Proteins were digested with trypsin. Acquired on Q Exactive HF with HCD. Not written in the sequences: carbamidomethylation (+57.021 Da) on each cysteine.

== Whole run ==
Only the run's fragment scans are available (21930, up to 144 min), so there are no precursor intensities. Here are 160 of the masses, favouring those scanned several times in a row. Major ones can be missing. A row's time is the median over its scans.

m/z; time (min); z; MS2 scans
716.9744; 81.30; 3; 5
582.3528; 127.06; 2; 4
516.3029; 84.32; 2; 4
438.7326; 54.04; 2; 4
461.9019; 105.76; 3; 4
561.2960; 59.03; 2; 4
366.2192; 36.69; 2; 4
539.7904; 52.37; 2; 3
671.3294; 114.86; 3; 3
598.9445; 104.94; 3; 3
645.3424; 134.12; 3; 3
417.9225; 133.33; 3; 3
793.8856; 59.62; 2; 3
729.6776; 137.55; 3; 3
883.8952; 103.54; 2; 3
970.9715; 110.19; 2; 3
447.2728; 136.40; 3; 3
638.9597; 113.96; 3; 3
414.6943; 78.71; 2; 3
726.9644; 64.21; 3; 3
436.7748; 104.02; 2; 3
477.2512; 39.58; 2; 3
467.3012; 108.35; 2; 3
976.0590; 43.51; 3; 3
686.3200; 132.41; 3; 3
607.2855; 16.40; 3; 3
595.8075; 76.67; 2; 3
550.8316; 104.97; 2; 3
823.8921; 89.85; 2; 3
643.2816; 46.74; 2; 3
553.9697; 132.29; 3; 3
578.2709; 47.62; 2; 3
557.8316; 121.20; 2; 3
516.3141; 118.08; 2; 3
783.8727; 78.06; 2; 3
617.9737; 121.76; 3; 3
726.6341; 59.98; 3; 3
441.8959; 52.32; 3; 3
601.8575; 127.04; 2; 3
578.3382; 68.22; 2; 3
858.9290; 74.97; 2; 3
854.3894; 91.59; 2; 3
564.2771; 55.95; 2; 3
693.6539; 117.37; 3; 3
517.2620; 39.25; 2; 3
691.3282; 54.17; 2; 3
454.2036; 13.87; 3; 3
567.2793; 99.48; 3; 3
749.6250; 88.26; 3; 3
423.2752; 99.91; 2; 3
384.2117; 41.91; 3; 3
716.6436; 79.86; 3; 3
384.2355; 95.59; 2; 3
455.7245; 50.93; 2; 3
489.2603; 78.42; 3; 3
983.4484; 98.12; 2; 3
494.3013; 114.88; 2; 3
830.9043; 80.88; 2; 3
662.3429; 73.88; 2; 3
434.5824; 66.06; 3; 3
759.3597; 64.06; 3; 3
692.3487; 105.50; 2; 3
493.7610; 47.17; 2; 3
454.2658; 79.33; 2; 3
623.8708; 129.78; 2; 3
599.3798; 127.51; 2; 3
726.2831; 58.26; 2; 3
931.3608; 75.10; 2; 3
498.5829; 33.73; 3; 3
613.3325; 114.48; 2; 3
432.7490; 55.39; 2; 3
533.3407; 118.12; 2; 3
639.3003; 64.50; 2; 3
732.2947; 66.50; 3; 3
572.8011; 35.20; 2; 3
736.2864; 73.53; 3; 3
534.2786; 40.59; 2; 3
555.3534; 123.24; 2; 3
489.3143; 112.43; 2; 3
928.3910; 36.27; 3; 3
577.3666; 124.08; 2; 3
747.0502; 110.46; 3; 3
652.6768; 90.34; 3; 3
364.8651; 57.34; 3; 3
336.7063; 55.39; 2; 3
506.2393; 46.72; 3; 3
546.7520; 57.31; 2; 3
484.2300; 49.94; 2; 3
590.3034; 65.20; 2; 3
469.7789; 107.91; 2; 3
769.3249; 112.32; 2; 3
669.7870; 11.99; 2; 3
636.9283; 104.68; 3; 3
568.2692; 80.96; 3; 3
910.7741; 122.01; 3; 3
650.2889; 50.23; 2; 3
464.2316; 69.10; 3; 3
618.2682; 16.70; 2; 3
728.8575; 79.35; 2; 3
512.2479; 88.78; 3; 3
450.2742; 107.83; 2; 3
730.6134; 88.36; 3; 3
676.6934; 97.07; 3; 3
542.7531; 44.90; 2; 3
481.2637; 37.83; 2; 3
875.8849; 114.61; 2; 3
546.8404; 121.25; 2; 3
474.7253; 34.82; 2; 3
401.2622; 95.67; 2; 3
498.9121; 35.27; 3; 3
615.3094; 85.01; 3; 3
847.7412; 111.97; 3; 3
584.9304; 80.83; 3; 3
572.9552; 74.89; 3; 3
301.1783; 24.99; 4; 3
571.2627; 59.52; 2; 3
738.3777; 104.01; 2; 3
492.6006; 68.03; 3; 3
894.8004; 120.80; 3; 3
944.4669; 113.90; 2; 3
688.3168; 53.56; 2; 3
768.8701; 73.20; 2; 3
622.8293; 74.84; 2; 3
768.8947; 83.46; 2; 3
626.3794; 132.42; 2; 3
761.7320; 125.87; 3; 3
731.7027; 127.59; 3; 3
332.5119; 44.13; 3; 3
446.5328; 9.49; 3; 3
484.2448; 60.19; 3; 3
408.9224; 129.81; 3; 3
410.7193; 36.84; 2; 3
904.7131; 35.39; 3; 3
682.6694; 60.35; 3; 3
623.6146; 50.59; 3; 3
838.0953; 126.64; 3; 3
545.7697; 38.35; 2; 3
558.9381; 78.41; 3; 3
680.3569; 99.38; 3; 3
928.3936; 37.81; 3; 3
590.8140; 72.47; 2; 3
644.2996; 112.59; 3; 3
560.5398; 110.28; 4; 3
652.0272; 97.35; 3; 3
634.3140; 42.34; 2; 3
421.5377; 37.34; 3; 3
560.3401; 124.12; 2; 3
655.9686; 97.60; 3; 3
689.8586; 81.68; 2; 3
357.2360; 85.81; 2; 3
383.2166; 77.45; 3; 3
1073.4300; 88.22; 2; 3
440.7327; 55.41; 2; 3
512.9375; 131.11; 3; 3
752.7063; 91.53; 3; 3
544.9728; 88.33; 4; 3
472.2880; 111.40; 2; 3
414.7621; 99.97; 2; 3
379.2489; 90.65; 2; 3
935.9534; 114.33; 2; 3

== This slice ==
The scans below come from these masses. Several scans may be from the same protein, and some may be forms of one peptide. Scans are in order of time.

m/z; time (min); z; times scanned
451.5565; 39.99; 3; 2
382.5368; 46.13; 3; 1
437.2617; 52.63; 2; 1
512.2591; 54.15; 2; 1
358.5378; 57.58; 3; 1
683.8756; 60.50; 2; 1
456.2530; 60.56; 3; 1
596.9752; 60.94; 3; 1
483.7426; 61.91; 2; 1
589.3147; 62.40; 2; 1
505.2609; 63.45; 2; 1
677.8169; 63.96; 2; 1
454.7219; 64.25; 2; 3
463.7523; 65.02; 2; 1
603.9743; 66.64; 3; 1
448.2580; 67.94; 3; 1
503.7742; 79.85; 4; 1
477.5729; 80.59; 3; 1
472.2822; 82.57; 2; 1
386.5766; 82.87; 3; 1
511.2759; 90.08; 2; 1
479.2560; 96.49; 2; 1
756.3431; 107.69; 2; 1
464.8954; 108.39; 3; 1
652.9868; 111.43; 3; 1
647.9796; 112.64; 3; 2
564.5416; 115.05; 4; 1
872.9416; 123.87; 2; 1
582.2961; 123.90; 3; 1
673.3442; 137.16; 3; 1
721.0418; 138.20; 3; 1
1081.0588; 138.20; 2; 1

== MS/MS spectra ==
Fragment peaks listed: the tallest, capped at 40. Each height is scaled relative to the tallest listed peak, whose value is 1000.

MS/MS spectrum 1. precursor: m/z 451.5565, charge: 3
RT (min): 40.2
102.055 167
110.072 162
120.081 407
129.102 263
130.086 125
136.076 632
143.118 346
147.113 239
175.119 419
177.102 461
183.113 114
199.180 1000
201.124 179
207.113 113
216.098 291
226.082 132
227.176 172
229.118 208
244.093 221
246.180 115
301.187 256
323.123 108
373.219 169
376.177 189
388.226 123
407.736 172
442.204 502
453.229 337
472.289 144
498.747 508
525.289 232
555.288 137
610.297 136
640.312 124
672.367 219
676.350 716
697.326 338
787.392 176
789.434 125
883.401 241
Top candidate: NELIDQDHNVR
Conf.: very high
Alternative assignments: none
Explained peaks:
175.119,y1
388.226,y3
525.289,y4
640.312,y5
883.401,y7
442.204,y7²⁺
498.747,y8²⁺
555.288,y9²⁺
244.093,b2
376.177,y6-NH3²⁺
226.082,b2-H2O
453.229,b4-NH3
216.098,a2
102.055,imm. E
110.072,imm. H

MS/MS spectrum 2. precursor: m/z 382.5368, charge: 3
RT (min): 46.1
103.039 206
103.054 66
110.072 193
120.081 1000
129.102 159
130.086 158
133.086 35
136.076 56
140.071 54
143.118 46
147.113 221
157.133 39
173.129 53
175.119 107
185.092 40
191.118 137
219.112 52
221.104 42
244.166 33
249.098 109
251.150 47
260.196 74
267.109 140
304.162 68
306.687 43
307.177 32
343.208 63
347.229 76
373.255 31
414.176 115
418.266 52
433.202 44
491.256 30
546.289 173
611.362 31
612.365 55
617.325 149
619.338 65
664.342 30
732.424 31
Top candidate: FEHLSNASIK
Conf.: very high
Alternative assignments: none
Explained peaks:
147.113,y1
260.196,y2
347.229,y3
418.266,y4
619.338,y6
732.424,y7
414.176,b3
129.102,y1-H2O
130.086,y1-NH3
491.256,y9-NH3²⁺
249.098,internal EH-H2O
251.150,internal HL
267.109,internal EH
110.072,imm. H
120.081,imm. F

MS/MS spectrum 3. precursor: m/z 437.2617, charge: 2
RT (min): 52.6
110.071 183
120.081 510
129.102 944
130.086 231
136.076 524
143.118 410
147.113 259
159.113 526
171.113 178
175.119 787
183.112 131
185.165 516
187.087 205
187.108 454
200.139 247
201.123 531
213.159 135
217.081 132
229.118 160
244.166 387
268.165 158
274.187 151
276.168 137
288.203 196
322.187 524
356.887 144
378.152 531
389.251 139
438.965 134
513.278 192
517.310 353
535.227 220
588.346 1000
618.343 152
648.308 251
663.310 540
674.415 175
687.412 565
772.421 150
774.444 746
Top candidate: VSVAQLTR
Conf.: very high
Alternative assignments: none
Explained peaks:
175.119,y1
276.168,y2
389.251,y3
517.310,y4
588.346,y5
687.412,y6
774.444,y7
187.108,b2
268.165,b3-H2O
159.113,a2

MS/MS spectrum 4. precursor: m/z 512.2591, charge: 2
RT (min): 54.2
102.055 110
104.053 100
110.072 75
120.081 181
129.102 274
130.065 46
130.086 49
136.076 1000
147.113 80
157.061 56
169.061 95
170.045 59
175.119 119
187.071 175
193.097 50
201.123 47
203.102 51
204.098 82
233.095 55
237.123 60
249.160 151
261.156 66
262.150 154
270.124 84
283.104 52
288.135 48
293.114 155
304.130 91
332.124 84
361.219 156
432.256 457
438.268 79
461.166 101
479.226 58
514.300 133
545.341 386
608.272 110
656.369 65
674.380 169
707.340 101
Top candidate: EGYELAVSR
Conf.: very high
Alternative assignments: none
Explained peaks:
175.119,y1
262.150,y2
361.219,y3
432.256,y4
545.341,y5
674.380,y6
187.071,b2
656.369,y6-H2O
169.061,b2-H2O
332.124,b3-H2O
461.166,b4-H2O
102.055,a1
293.114,internal YE
136.076,imm. Y

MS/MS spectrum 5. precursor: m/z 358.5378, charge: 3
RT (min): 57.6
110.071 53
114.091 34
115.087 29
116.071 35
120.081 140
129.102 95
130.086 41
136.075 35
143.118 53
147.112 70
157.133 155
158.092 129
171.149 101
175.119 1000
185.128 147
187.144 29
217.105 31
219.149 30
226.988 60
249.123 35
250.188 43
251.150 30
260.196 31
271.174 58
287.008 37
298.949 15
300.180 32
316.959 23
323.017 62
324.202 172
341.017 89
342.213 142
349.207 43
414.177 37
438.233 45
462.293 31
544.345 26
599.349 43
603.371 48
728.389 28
Top candidate: VVFEHITTK
Conf.: very high
Alternative assignments: none
Explained peaks:
147.112,y1
349.207,y3
462.293,y4
599.349,y5
300.180,y5²⁺
728.389,y6
438.233,y7²⁺
129.102,y1-H2O
130.086,y1-NH3
116.071,y2-NH3²⁺
171.149,a2
110.071,imm. H
120.081,imm. F

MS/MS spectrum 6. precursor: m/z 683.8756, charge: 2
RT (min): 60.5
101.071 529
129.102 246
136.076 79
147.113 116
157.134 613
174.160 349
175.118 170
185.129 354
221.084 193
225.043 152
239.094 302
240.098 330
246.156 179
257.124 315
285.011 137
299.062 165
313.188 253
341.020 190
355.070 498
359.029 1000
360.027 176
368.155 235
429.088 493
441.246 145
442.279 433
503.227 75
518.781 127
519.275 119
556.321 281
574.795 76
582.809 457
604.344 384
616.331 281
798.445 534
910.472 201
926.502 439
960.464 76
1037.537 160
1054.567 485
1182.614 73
Top candidate: AIQQQIENPVAR
Conf.: very high
Alternative assignments: none
Explained peaks:
175.118,y1
246.156,y2
442.279,y4
556.321,y5
798.445,y7
926.502,y8
1054.567,y9
1182.614,y10
185.129,b2
313.188,b3
441.246,b4
1037.537,y9-NH3
518.781,y9-H2O²⁺
519.275,y9-NH3²⁺
582.809,y10-H2O²⁺
157.134,a2
257.124,internal QQ
101.071,imm. Q

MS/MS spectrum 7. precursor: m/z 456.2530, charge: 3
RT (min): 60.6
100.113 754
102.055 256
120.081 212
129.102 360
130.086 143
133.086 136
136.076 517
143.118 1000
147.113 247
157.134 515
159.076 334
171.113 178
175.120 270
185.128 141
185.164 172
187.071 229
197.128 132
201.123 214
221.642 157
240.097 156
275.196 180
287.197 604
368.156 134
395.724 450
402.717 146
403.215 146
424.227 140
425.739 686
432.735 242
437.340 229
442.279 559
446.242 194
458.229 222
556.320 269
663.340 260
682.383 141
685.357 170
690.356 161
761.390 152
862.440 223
Same neutral mass as scan 6, in a different charge state and at about the same time. Recurring here: that scan's b2, y1, y4 and y5.
Top candidate: AIQQQIENPVAR
Conf.: high
Alternative assignments: none
Explained peaks:
175.120,y1
442.279,y4
221.642,y4²⁺
556.320,y5
685.357,y6
185.128,b2
682.383,b6
424.227,b4-NH3
157.134,a2
102.055,imm. E

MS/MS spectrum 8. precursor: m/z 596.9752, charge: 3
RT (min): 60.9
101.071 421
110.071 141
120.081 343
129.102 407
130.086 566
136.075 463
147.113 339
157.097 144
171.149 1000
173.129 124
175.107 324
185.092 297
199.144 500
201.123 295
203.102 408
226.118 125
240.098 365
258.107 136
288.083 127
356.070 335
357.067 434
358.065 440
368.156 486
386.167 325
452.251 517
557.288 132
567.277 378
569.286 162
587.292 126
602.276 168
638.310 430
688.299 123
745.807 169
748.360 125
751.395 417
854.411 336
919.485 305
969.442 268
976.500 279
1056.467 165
Top candidate: VVATDAQQGPALAN(deam)YAAK
Conf.: very high
Alternative assignments: none
Explained peaks:
147.113,y1
452.251,y4
567.277,y5
638.310,y6
751.395,y7
919.485,y9
976.500,y10
199.144,b2
557.288,b6
129.102,y1-H2O
130.086,y1-NH3
201.123,y2-NH3
171.149,a2
226.118,internal GPA
101.071,imm. Q
136.075,imm. Y

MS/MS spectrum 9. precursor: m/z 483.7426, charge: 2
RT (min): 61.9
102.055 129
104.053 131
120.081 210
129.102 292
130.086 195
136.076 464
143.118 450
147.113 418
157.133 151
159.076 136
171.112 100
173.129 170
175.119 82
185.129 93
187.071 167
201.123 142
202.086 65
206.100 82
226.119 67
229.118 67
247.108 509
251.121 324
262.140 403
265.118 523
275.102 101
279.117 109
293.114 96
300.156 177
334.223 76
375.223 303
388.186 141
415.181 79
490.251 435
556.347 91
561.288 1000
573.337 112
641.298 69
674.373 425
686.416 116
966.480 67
Top candidate: EYLADLDK
Conf.: very high
Alternative assignments: none
Explained peaks:
147.113,y1
262.140,y2
375.223,y3
490.251,y4
561.288,y5
674.373,y6
293.114,b2
129.102,y1-H2O
130.086,y1-NH3
275.102,b2-H2O
388.186,b3-H2O
102.055,a1
265.118,a2
966.480,prec
157.133,internal LA-CO
159.076,internal AD-CO
185.129,internal LA
187.071,internal AD
201.123,internal DL-CO
229.118,internal DL
300.156,internal LAD
415.181,internal ADLD
136.076,imm. Y

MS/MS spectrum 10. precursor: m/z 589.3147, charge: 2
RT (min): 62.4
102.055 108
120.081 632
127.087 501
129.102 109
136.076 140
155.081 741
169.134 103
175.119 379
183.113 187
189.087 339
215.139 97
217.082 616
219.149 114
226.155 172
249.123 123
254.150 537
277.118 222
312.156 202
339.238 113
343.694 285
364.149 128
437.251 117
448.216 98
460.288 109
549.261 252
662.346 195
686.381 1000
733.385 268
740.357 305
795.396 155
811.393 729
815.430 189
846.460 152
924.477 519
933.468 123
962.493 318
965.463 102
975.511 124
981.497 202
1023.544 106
Top candidate: GPVIASTDYVR
Conf.: very high
Alternative assignments: none
Explained peaks:
175.119,y1
437.251,y3
740.357,y6
811.393,y7
924.477,y8
1023.544,y9
155.081,b2
254.150,b3
127.087,a2
226.155,a3
136.076,imm. Y

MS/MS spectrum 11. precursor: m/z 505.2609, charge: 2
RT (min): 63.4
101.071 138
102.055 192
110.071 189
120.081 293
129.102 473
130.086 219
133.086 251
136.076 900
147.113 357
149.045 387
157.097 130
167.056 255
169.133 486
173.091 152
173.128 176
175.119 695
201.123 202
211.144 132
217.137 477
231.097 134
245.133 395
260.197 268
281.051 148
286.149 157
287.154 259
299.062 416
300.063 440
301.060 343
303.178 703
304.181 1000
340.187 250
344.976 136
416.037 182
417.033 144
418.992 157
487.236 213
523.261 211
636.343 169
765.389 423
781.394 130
Top candidate: LMEIYANR
Conf.: moderate
Alternative assignments: none
Explained peaks:
175.119,y1
523.261,y4
636.343,y5
765.389,y6
245.133,b2
217.137,a2
102.055,imm. E
136.076,imm. Y

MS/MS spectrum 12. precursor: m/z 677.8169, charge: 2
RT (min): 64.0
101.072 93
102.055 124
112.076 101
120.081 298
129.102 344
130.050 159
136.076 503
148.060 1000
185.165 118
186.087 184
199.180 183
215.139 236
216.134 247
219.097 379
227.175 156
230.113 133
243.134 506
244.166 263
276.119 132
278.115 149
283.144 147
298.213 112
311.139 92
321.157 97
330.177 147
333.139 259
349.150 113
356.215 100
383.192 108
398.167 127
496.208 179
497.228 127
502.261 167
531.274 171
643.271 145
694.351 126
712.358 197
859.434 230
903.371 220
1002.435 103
Top candidate: SKNPDAVFYGGAE
Conf.: very high
Alternative assignments: none
Explained peaks:
148.060,y1
219.097,y2
276.119,y3
333.139,y4
496.208,y5
643.271,y6
216.134,b2
330.177,b3
712.358,b7
859.434,b8
130.050,y1-H2O
694.351,b7-H2O
186.087,internal GGA
278.115,internal YGG
283.144,internal FY-CO
311.139,internal FY
349.150,internal YGGA
383.192,internal PDAV
398.167,internal NPDA
102.055,imm. E
120.081,imm. F
136.076,imm. Y

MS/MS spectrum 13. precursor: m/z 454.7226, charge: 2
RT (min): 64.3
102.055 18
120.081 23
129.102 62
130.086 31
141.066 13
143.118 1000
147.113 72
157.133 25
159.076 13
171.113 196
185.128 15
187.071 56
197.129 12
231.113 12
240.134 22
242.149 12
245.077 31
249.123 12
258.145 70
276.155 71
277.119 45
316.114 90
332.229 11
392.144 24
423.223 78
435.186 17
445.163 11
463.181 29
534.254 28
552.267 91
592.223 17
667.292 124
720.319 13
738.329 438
Top candidate: GLADEFEK
Conf.: very high
Alternative assignments: none
Explained peaks:
147.113,y1
276.155,y2
423.223,y3
552.267,y4
667.292,y5
738.329,y6
171.113,b2
242.149,b3
129.102,y1-H2O
130.086,y1-NH3
258.145,y2-H2O
534.254,y4-H2O
720.319,y6-H2O
143.118,a2
157.133,internal LA-CO
159.076,internal AD-CO
185.128,internal LA
187.071,internal AD
245.077,internal DE
249.123,internal EF-CO
277.119,internal EF
316.114,internal ADE
392.144,internal DEF
463.181,internal ADEF
102.055,imm. E
120.081,imm. F

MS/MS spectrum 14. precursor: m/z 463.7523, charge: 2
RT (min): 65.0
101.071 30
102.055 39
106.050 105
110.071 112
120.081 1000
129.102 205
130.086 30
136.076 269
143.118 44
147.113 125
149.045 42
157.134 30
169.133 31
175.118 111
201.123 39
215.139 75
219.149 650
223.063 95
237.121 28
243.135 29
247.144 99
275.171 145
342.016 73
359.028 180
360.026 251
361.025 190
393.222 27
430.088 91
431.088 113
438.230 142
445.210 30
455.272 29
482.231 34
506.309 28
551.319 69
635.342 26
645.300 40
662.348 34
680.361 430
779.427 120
Top candidate: FVEIYGAK
Conf.: very high
Alternative assignments: none
Explained peaks:
147.113,y1
275.171,y3
438.230,y4
551.319,y5
680.361,y6
779.427,y7
247.144,b2
129.102,y1-H2O
130.086,y1-NH3
201.123,y2-NH3
662.348,y6-H2O
219.149,a2
215.139,internal EI-CO
243.135,internal EI
102.055,imm. E
120.081,imm. F
136.076,imm. Y

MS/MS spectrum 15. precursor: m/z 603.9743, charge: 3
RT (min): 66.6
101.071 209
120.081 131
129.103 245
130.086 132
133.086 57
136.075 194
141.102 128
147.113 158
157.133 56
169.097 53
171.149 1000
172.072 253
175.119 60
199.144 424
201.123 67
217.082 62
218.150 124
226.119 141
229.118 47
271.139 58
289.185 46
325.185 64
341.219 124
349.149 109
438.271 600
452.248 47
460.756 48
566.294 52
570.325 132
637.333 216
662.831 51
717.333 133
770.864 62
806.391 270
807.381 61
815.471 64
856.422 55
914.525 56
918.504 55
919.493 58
Against scan 8, this peptide measures about 21.00 Da heavier. Shared peaks include that scan's b2, y1 and y4.
Top candidate: VVATDAQQGPALANYAAK with a sodium ion in place of a proton (+21.982 Da); the site is not settled
Conf.: high
Alternative assignments: none
Explained peaks:
147.113,y1
218.150,y2
289.185,y3
452.248,y4
566.294,y5
637.333,y6
918.504,y9
770.864,y15²⁺
806.391,y16²⁺
199.144,b2
129.103,y1-H2O
130.086,y1-NH3
201.123,y2-NH3
171.149,a2
141.102,internal PA-CO
169.097,internal PA
226.119,internal GPA
349.149,internal ANY
101.071,imm. Q
136.075,imm. Y

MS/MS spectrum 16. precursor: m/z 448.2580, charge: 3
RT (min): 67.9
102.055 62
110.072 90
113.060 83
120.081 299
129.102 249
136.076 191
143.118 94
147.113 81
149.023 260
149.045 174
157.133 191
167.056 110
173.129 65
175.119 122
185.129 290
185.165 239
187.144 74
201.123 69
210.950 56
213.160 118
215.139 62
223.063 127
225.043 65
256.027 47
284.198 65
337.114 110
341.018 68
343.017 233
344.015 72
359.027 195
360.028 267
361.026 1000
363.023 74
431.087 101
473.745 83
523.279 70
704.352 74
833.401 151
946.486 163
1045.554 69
Top candidate: IALVIEDEQGKK
Conf.: very high
Alternative assignments: none
Explained peaks:
147.113,y1
704.352,y6
833.401,y7
946.486,y8
473.745,y8²⁺
1045.554,y9
523.279,y9²⁺
185.129,b2
129.102,y1-H2O
157.133,a2
102.055,imm. E

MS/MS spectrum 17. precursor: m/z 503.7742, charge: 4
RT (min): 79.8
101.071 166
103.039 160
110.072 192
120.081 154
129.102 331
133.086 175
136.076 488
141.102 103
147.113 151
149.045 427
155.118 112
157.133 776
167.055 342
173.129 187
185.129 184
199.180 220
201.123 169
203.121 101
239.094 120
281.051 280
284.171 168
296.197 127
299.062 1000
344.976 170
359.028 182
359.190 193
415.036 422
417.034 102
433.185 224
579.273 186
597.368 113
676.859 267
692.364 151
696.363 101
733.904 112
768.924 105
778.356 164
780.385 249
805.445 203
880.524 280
Top candidate: AIQYAIDNDKPSVTIVHK
Conf.: high
Alternative assignments: none
Explained peaks:
147.113,y1
284.171,y2
597.368,y5
880.524,y8
676.859,y12²⁺
768.924,y14²⁺
185.129,b2
129.102,y1-H2O
157.133,a2
101.071,imm. Q
110.072,imm. H
136.076,imm. Y

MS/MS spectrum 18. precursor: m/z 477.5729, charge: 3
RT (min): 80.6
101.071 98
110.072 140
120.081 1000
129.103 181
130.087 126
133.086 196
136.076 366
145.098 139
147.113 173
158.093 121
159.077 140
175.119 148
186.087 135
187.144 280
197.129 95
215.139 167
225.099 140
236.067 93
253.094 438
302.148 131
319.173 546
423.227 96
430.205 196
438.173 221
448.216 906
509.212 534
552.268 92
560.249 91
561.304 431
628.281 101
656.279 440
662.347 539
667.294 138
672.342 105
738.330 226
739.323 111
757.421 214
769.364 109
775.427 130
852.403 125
Top candidate: DHGQAFLTLESGR
Conf.: very high
Alternative assignments: none
Explained peaks:
175.119,y1
319.173,y3
448.216,y4
561.304,y5
662.347,y6
775.427,y7
253.094,b2
438.173,b4
509.212,b5
656.279,b6
769.364,b7
158.093,y1-NH3
302.148,y3-NH3
430.205,y4-H2O
757.421,y7-H2O
852.403,b8-H2O
225.099,a2
628.281,a6
186.087,internal GQ
187.144,internal LT-CO
197.129,internal LT-H2O
215.139,internal LT
101.071,imm. Q
110.072,imm. H
120.081,imm. F
Probably co-isolated: TAYGQGLADEFEK (3+), giving y1 147.113, y3 423.227, y4 552.268, y5 667.294, y6 738.330

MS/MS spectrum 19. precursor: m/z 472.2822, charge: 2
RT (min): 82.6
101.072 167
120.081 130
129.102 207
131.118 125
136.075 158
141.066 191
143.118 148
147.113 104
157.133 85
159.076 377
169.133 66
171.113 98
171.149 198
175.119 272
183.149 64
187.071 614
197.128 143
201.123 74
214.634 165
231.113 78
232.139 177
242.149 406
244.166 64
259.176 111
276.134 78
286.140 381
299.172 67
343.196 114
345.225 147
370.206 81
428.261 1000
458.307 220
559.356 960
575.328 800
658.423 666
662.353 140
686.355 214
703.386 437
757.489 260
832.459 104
Top candidate: GEVVTLLGR
Conf.: very high
Alternative assignments: none
Explained peaks:
175.119,y1
232.139,y2
345.225,y3
458.307,y4
559.356,y5
658.423,y6
757.489,y7
187.071,b2
286.140,b3
159.076,a2
143.118,internal LG-CO
171.113,internal LG
201.123,internal VT

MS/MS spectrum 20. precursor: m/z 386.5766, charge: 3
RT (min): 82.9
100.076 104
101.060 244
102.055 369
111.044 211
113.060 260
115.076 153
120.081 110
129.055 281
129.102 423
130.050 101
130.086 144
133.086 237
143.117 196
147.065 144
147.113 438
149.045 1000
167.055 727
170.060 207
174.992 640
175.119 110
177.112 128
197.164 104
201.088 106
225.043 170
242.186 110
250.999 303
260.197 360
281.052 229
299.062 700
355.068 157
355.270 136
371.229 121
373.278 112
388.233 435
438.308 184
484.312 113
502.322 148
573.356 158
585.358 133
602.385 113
Top candidate: KLLTEAEILK
Conf.: very high
Alternative assignments: none
Explained peaks:
147.113,y1
260.197,y2
373.278,y3
502.322,y4
573.356,y5
242.186,b2
355.270,b3
585.358,b5
129.102,y1-H2O
130.086,y1-NH3
484.312,y4-H2O
438.308,b4-H2O
102.055,imm. E

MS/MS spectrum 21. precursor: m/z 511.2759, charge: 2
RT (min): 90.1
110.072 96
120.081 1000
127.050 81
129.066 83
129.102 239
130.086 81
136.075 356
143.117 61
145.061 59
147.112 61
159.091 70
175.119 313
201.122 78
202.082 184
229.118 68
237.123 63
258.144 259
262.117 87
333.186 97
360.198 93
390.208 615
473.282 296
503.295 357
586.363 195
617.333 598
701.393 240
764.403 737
Top candidate: SGIFNLGTGR
Conf.: very high
Alternative assignments: none
Explained peaks:
175.119,y1
333.186,y3
390.208,y4
503.295,y5
617.333,y6
764.403,y7
145.061,b2
258.144,b3
127.050,b2-H2O
262.117,internal FN
120.081,imm. F

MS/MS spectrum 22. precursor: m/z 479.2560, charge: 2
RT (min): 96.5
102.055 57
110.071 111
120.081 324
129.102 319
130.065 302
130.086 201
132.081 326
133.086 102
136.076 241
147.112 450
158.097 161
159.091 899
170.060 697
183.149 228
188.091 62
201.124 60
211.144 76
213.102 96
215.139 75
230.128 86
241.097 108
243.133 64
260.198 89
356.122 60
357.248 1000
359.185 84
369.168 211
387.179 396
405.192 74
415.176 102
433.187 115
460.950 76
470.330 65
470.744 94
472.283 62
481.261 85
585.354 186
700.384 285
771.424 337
Top candidate: WADLDPLK
Conf.: very high
Alternative assignments: none
Explained peaks:
147.112,y1
260.198,y2
357.248,y3
585.354,y5
700.384,y6
771.424,y7
129.102,y1-H2O
130.086,y1-NH3
230.128,a2
470.744,prec-NH3²⁺
183.149,internal PL-CO
211.144,internal PL
159.091,imm. W

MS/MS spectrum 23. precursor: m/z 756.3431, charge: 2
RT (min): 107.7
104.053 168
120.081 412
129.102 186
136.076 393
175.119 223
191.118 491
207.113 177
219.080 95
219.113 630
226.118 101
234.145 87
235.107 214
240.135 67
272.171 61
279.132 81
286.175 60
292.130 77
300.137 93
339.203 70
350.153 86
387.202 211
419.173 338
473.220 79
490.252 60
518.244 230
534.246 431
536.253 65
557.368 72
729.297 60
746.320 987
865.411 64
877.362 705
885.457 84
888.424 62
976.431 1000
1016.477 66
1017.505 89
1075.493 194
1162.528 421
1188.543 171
Top candidate: AFMSVVMPDNMNR
Conf.: very high
Alternative assignments: none
Explained peaks:
175.119,y1
534.246,y4
746.320,y6
877.362,y7
976.431,y8
1075.493,y9
1162.528,y10
219.113,b2
350.153,b3
536.253,b5
729.297,y6-NH3
419.173,b4-H2O
518.244,b5-H2O
191.118,a2
219.080,internal MS
286.175,internal SVV
104.053,imm. M
120.081,imm. F

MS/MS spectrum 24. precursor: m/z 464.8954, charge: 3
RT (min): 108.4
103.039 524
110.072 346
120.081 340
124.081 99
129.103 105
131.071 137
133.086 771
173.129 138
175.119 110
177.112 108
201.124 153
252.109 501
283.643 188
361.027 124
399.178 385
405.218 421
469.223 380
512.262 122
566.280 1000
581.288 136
Top candidate: NHFLSLDPYMR
Conf.: very high
Alternative assignments: none
Explained peaks:
175.119,y1
469.223,y3
566.280,y4
283.643,y4²⁺
252.109,b2
399.178,b3
512.262,b4
581.288,b5-H2O
173.129,internal LS-CO
201.124,internal LS
110.072,imm. H
120.081,imm. F

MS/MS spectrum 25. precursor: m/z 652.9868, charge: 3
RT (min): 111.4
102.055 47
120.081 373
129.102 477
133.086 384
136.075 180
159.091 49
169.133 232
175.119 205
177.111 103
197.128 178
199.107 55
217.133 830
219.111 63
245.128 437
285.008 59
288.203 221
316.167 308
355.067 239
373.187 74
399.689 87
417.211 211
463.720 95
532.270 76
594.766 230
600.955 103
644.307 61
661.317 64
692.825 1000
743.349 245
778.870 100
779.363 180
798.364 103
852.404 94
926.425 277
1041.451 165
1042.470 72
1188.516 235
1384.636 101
Top candidate: GVPFATPVFDGAHEDEIR
Conf.: very high
Alternative assignments: none
Explained peaks:
175.119,y1
288.203,y2
532.270,y4
661.317,y5
798.364,y6
399.689,y6²⁺
926.425,y8
463.720,y8²⁺
1041.451,y9
1188.516,y10
594.766,y10²⁺
644.307,y11²⁺
1384.636,y12
692.825,y12²⁺
743.349,y13²⁺
778.870,y14²⁺
852.404,y15²⁺
600.955,y16³⁺
129.102,a2
169.133,internal VP-CO
197.128,internal VP
199.107,internal TP
217.133,internal PF-CO
219.111,internal FA
245.128,internal PF
316.167,internal PFA
417.211,internal PFAT
102.055,imm. E
120.081,imm. F

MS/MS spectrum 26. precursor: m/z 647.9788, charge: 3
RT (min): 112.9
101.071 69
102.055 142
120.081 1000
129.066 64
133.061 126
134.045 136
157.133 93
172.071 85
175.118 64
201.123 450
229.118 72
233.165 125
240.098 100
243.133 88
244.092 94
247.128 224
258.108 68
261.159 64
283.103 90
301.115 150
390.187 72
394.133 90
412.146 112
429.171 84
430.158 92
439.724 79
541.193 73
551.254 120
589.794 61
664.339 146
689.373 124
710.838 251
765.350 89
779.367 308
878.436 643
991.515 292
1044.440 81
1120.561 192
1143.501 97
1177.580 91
Top candidate: DLGN(deam)SVLVVEHDEDMIR
Conf.: low
Alternative assignments: none
Explained peaks:
175.118,y1
1044.440,y8
1143.501,y9
229.118,b2
201.123,a2
102.055,imm. E

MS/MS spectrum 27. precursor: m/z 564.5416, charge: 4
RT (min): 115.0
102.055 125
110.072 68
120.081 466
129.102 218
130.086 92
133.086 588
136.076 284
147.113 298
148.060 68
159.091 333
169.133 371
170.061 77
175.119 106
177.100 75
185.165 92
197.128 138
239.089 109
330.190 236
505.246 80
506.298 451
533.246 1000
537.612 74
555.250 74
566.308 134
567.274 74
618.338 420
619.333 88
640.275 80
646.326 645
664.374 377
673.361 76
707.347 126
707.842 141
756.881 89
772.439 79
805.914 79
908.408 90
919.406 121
Top candidate: DRFNIPVADDQLEHVPYVK
Conf.: high
Alternative assignments: none
Explained peaks:
147.113,y1
506.298,y4
707.347,y12²⁺
756.881,y13²⁺
533.246,b4
646.326,b5
129.102,y1-H2O
130.086,y1-NH3
505.246,a4
169.133,internal PV-CO
197.128,internal PV
102.055,imm. E
110.072,imm. H
120.081,imm. F
136.076,imm. Y

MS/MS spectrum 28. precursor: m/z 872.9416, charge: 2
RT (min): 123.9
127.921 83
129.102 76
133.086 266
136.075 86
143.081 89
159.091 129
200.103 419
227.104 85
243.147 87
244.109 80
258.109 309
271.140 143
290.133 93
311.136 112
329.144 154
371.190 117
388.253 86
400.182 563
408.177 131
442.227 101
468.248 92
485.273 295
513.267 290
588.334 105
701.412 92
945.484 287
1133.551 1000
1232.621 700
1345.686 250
Top candidate: AAGAEIVGMEDLAEQIK
Conf.: very high
Alternative assignments: none
Explained peaks:
388.253,y3
588.334,y5
701.412,y6
945.484,y8
1133.551,y10
1232.621,y11
143.081,b2
200.103,b3
271.140,b4
400.182,b5
513.267,b6
129.102,y1-H2O
243.147,a4
485.273,a6
258.109,internal EQ
311.136,internal AEQ-H2O
329.144,internal AEQ
371.190,internal EQI
442.227,internal LAEQ

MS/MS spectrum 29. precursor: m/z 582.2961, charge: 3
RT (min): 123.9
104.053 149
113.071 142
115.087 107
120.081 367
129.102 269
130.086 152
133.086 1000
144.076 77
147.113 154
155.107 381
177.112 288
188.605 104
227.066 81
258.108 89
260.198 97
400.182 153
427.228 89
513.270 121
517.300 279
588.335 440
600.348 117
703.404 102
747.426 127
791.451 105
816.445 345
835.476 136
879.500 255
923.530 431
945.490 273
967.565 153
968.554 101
The same neutral mass as scan 28, at another charge and at about the same time. Shared peaks include that scan's b5, b6, y5 and y8.
Top candidate: AAGAEIVGMEDLAEQIK
Conf.: very high
Alternative assignments: none
Explained peaks:
147.113,y1
260.198,y2
517.300,y4
588.335,y5
816.445,y7
945.490,y8
400.182,b5
513.270,b6
129.102,y1-H2O
130.086,y1-NH3
115.087,a2
258.108,internal GAE
104.053,imm. M

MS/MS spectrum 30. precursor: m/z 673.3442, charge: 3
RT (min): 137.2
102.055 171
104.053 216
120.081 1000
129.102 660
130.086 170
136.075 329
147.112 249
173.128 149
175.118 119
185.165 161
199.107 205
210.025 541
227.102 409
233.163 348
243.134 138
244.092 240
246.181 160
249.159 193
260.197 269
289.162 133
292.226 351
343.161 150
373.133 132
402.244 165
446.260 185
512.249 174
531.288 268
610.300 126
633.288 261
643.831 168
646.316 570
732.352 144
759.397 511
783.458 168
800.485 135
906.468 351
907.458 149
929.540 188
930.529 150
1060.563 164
Top candidate: LFENEVPEMEQGLLEIK
Conf.: high
Alternative assignments: none
Explained peaks:
147.112,y1
260.197,y2
800.485,y7
929.540,y8
1060.563,y9
643.831,y11²⁺
633.288,b5
732.352,b6
129.102,y1-H2O
130.086,y1-NH3
783.458,y7-NH3
233.163,a2
343.161,internal NEV
373.133,internal ENE
102.055,imm. E
104.053,imm. M
120.081,imm. F

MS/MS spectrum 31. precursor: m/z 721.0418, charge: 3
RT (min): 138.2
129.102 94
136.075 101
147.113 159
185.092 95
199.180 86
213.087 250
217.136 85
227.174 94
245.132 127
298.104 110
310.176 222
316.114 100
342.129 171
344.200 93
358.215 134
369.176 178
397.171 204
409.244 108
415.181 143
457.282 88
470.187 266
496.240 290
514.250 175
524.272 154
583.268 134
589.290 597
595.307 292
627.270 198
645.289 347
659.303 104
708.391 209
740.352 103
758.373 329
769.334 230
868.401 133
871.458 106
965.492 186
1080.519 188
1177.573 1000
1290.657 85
Top candidate: not identified

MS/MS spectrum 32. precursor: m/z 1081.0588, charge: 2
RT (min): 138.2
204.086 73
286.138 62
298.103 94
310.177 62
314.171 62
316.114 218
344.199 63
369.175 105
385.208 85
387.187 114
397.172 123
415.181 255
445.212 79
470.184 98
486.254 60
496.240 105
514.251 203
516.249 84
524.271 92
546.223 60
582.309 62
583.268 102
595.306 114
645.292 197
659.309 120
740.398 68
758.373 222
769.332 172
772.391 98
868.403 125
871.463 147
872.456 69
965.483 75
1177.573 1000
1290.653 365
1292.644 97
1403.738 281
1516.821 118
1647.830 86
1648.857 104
Top candidate: unassigned

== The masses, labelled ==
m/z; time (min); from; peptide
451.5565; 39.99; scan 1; NELIDQDHNVR
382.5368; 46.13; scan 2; FEHLSNASIK
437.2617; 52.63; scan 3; VSVAQLTR
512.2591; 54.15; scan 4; EGYELAVSR
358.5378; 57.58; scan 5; VVFEHITTK
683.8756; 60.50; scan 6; AIQQQIENPVAR
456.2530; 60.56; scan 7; AIQQQIENPVAR
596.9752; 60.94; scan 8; VVATDAQQGPALAN(deam)YAAK
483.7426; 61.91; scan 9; EYLADLDK
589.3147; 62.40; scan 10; GPVIASTDYVR
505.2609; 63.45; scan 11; LMEIYANR (uncertain)
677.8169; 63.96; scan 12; SKNPDAVFYGGAE
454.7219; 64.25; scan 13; GLADEFEK
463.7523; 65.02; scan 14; FVEIYGAK
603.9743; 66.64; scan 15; VVATDAQQGPALANYAAK plus a sodium ion in place of a proton (+21.982 Da), site not determined
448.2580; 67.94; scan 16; IALVIEDEQGKK
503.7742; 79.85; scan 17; AIQYAIDNDKPSVTIVHK
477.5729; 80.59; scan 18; DHGQAFLTLESGR
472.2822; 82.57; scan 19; GEVVTLLGR
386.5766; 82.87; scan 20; KLLTEAEILK
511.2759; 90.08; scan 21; SGIFNLGTGR
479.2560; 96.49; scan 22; WADLDPLK
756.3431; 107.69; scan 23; AFMSVVMPDNMNR
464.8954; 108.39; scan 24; NHFLSLDPYMR
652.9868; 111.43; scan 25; GVPFATPVFDGAHEDEIR
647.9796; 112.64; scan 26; DLGN(deam)SVLVVEHDEDMIR (uncertain)
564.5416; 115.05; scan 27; DRFNIPVADDQLEHVPYVK
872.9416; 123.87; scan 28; AAGAEIVGMEDLAEQIK
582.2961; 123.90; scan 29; AAGAEIVGMEDLAEQIK
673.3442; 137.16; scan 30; LFENEVPEMEQGLLEIK
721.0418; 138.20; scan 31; not assigned
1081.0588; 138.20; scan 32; not assigned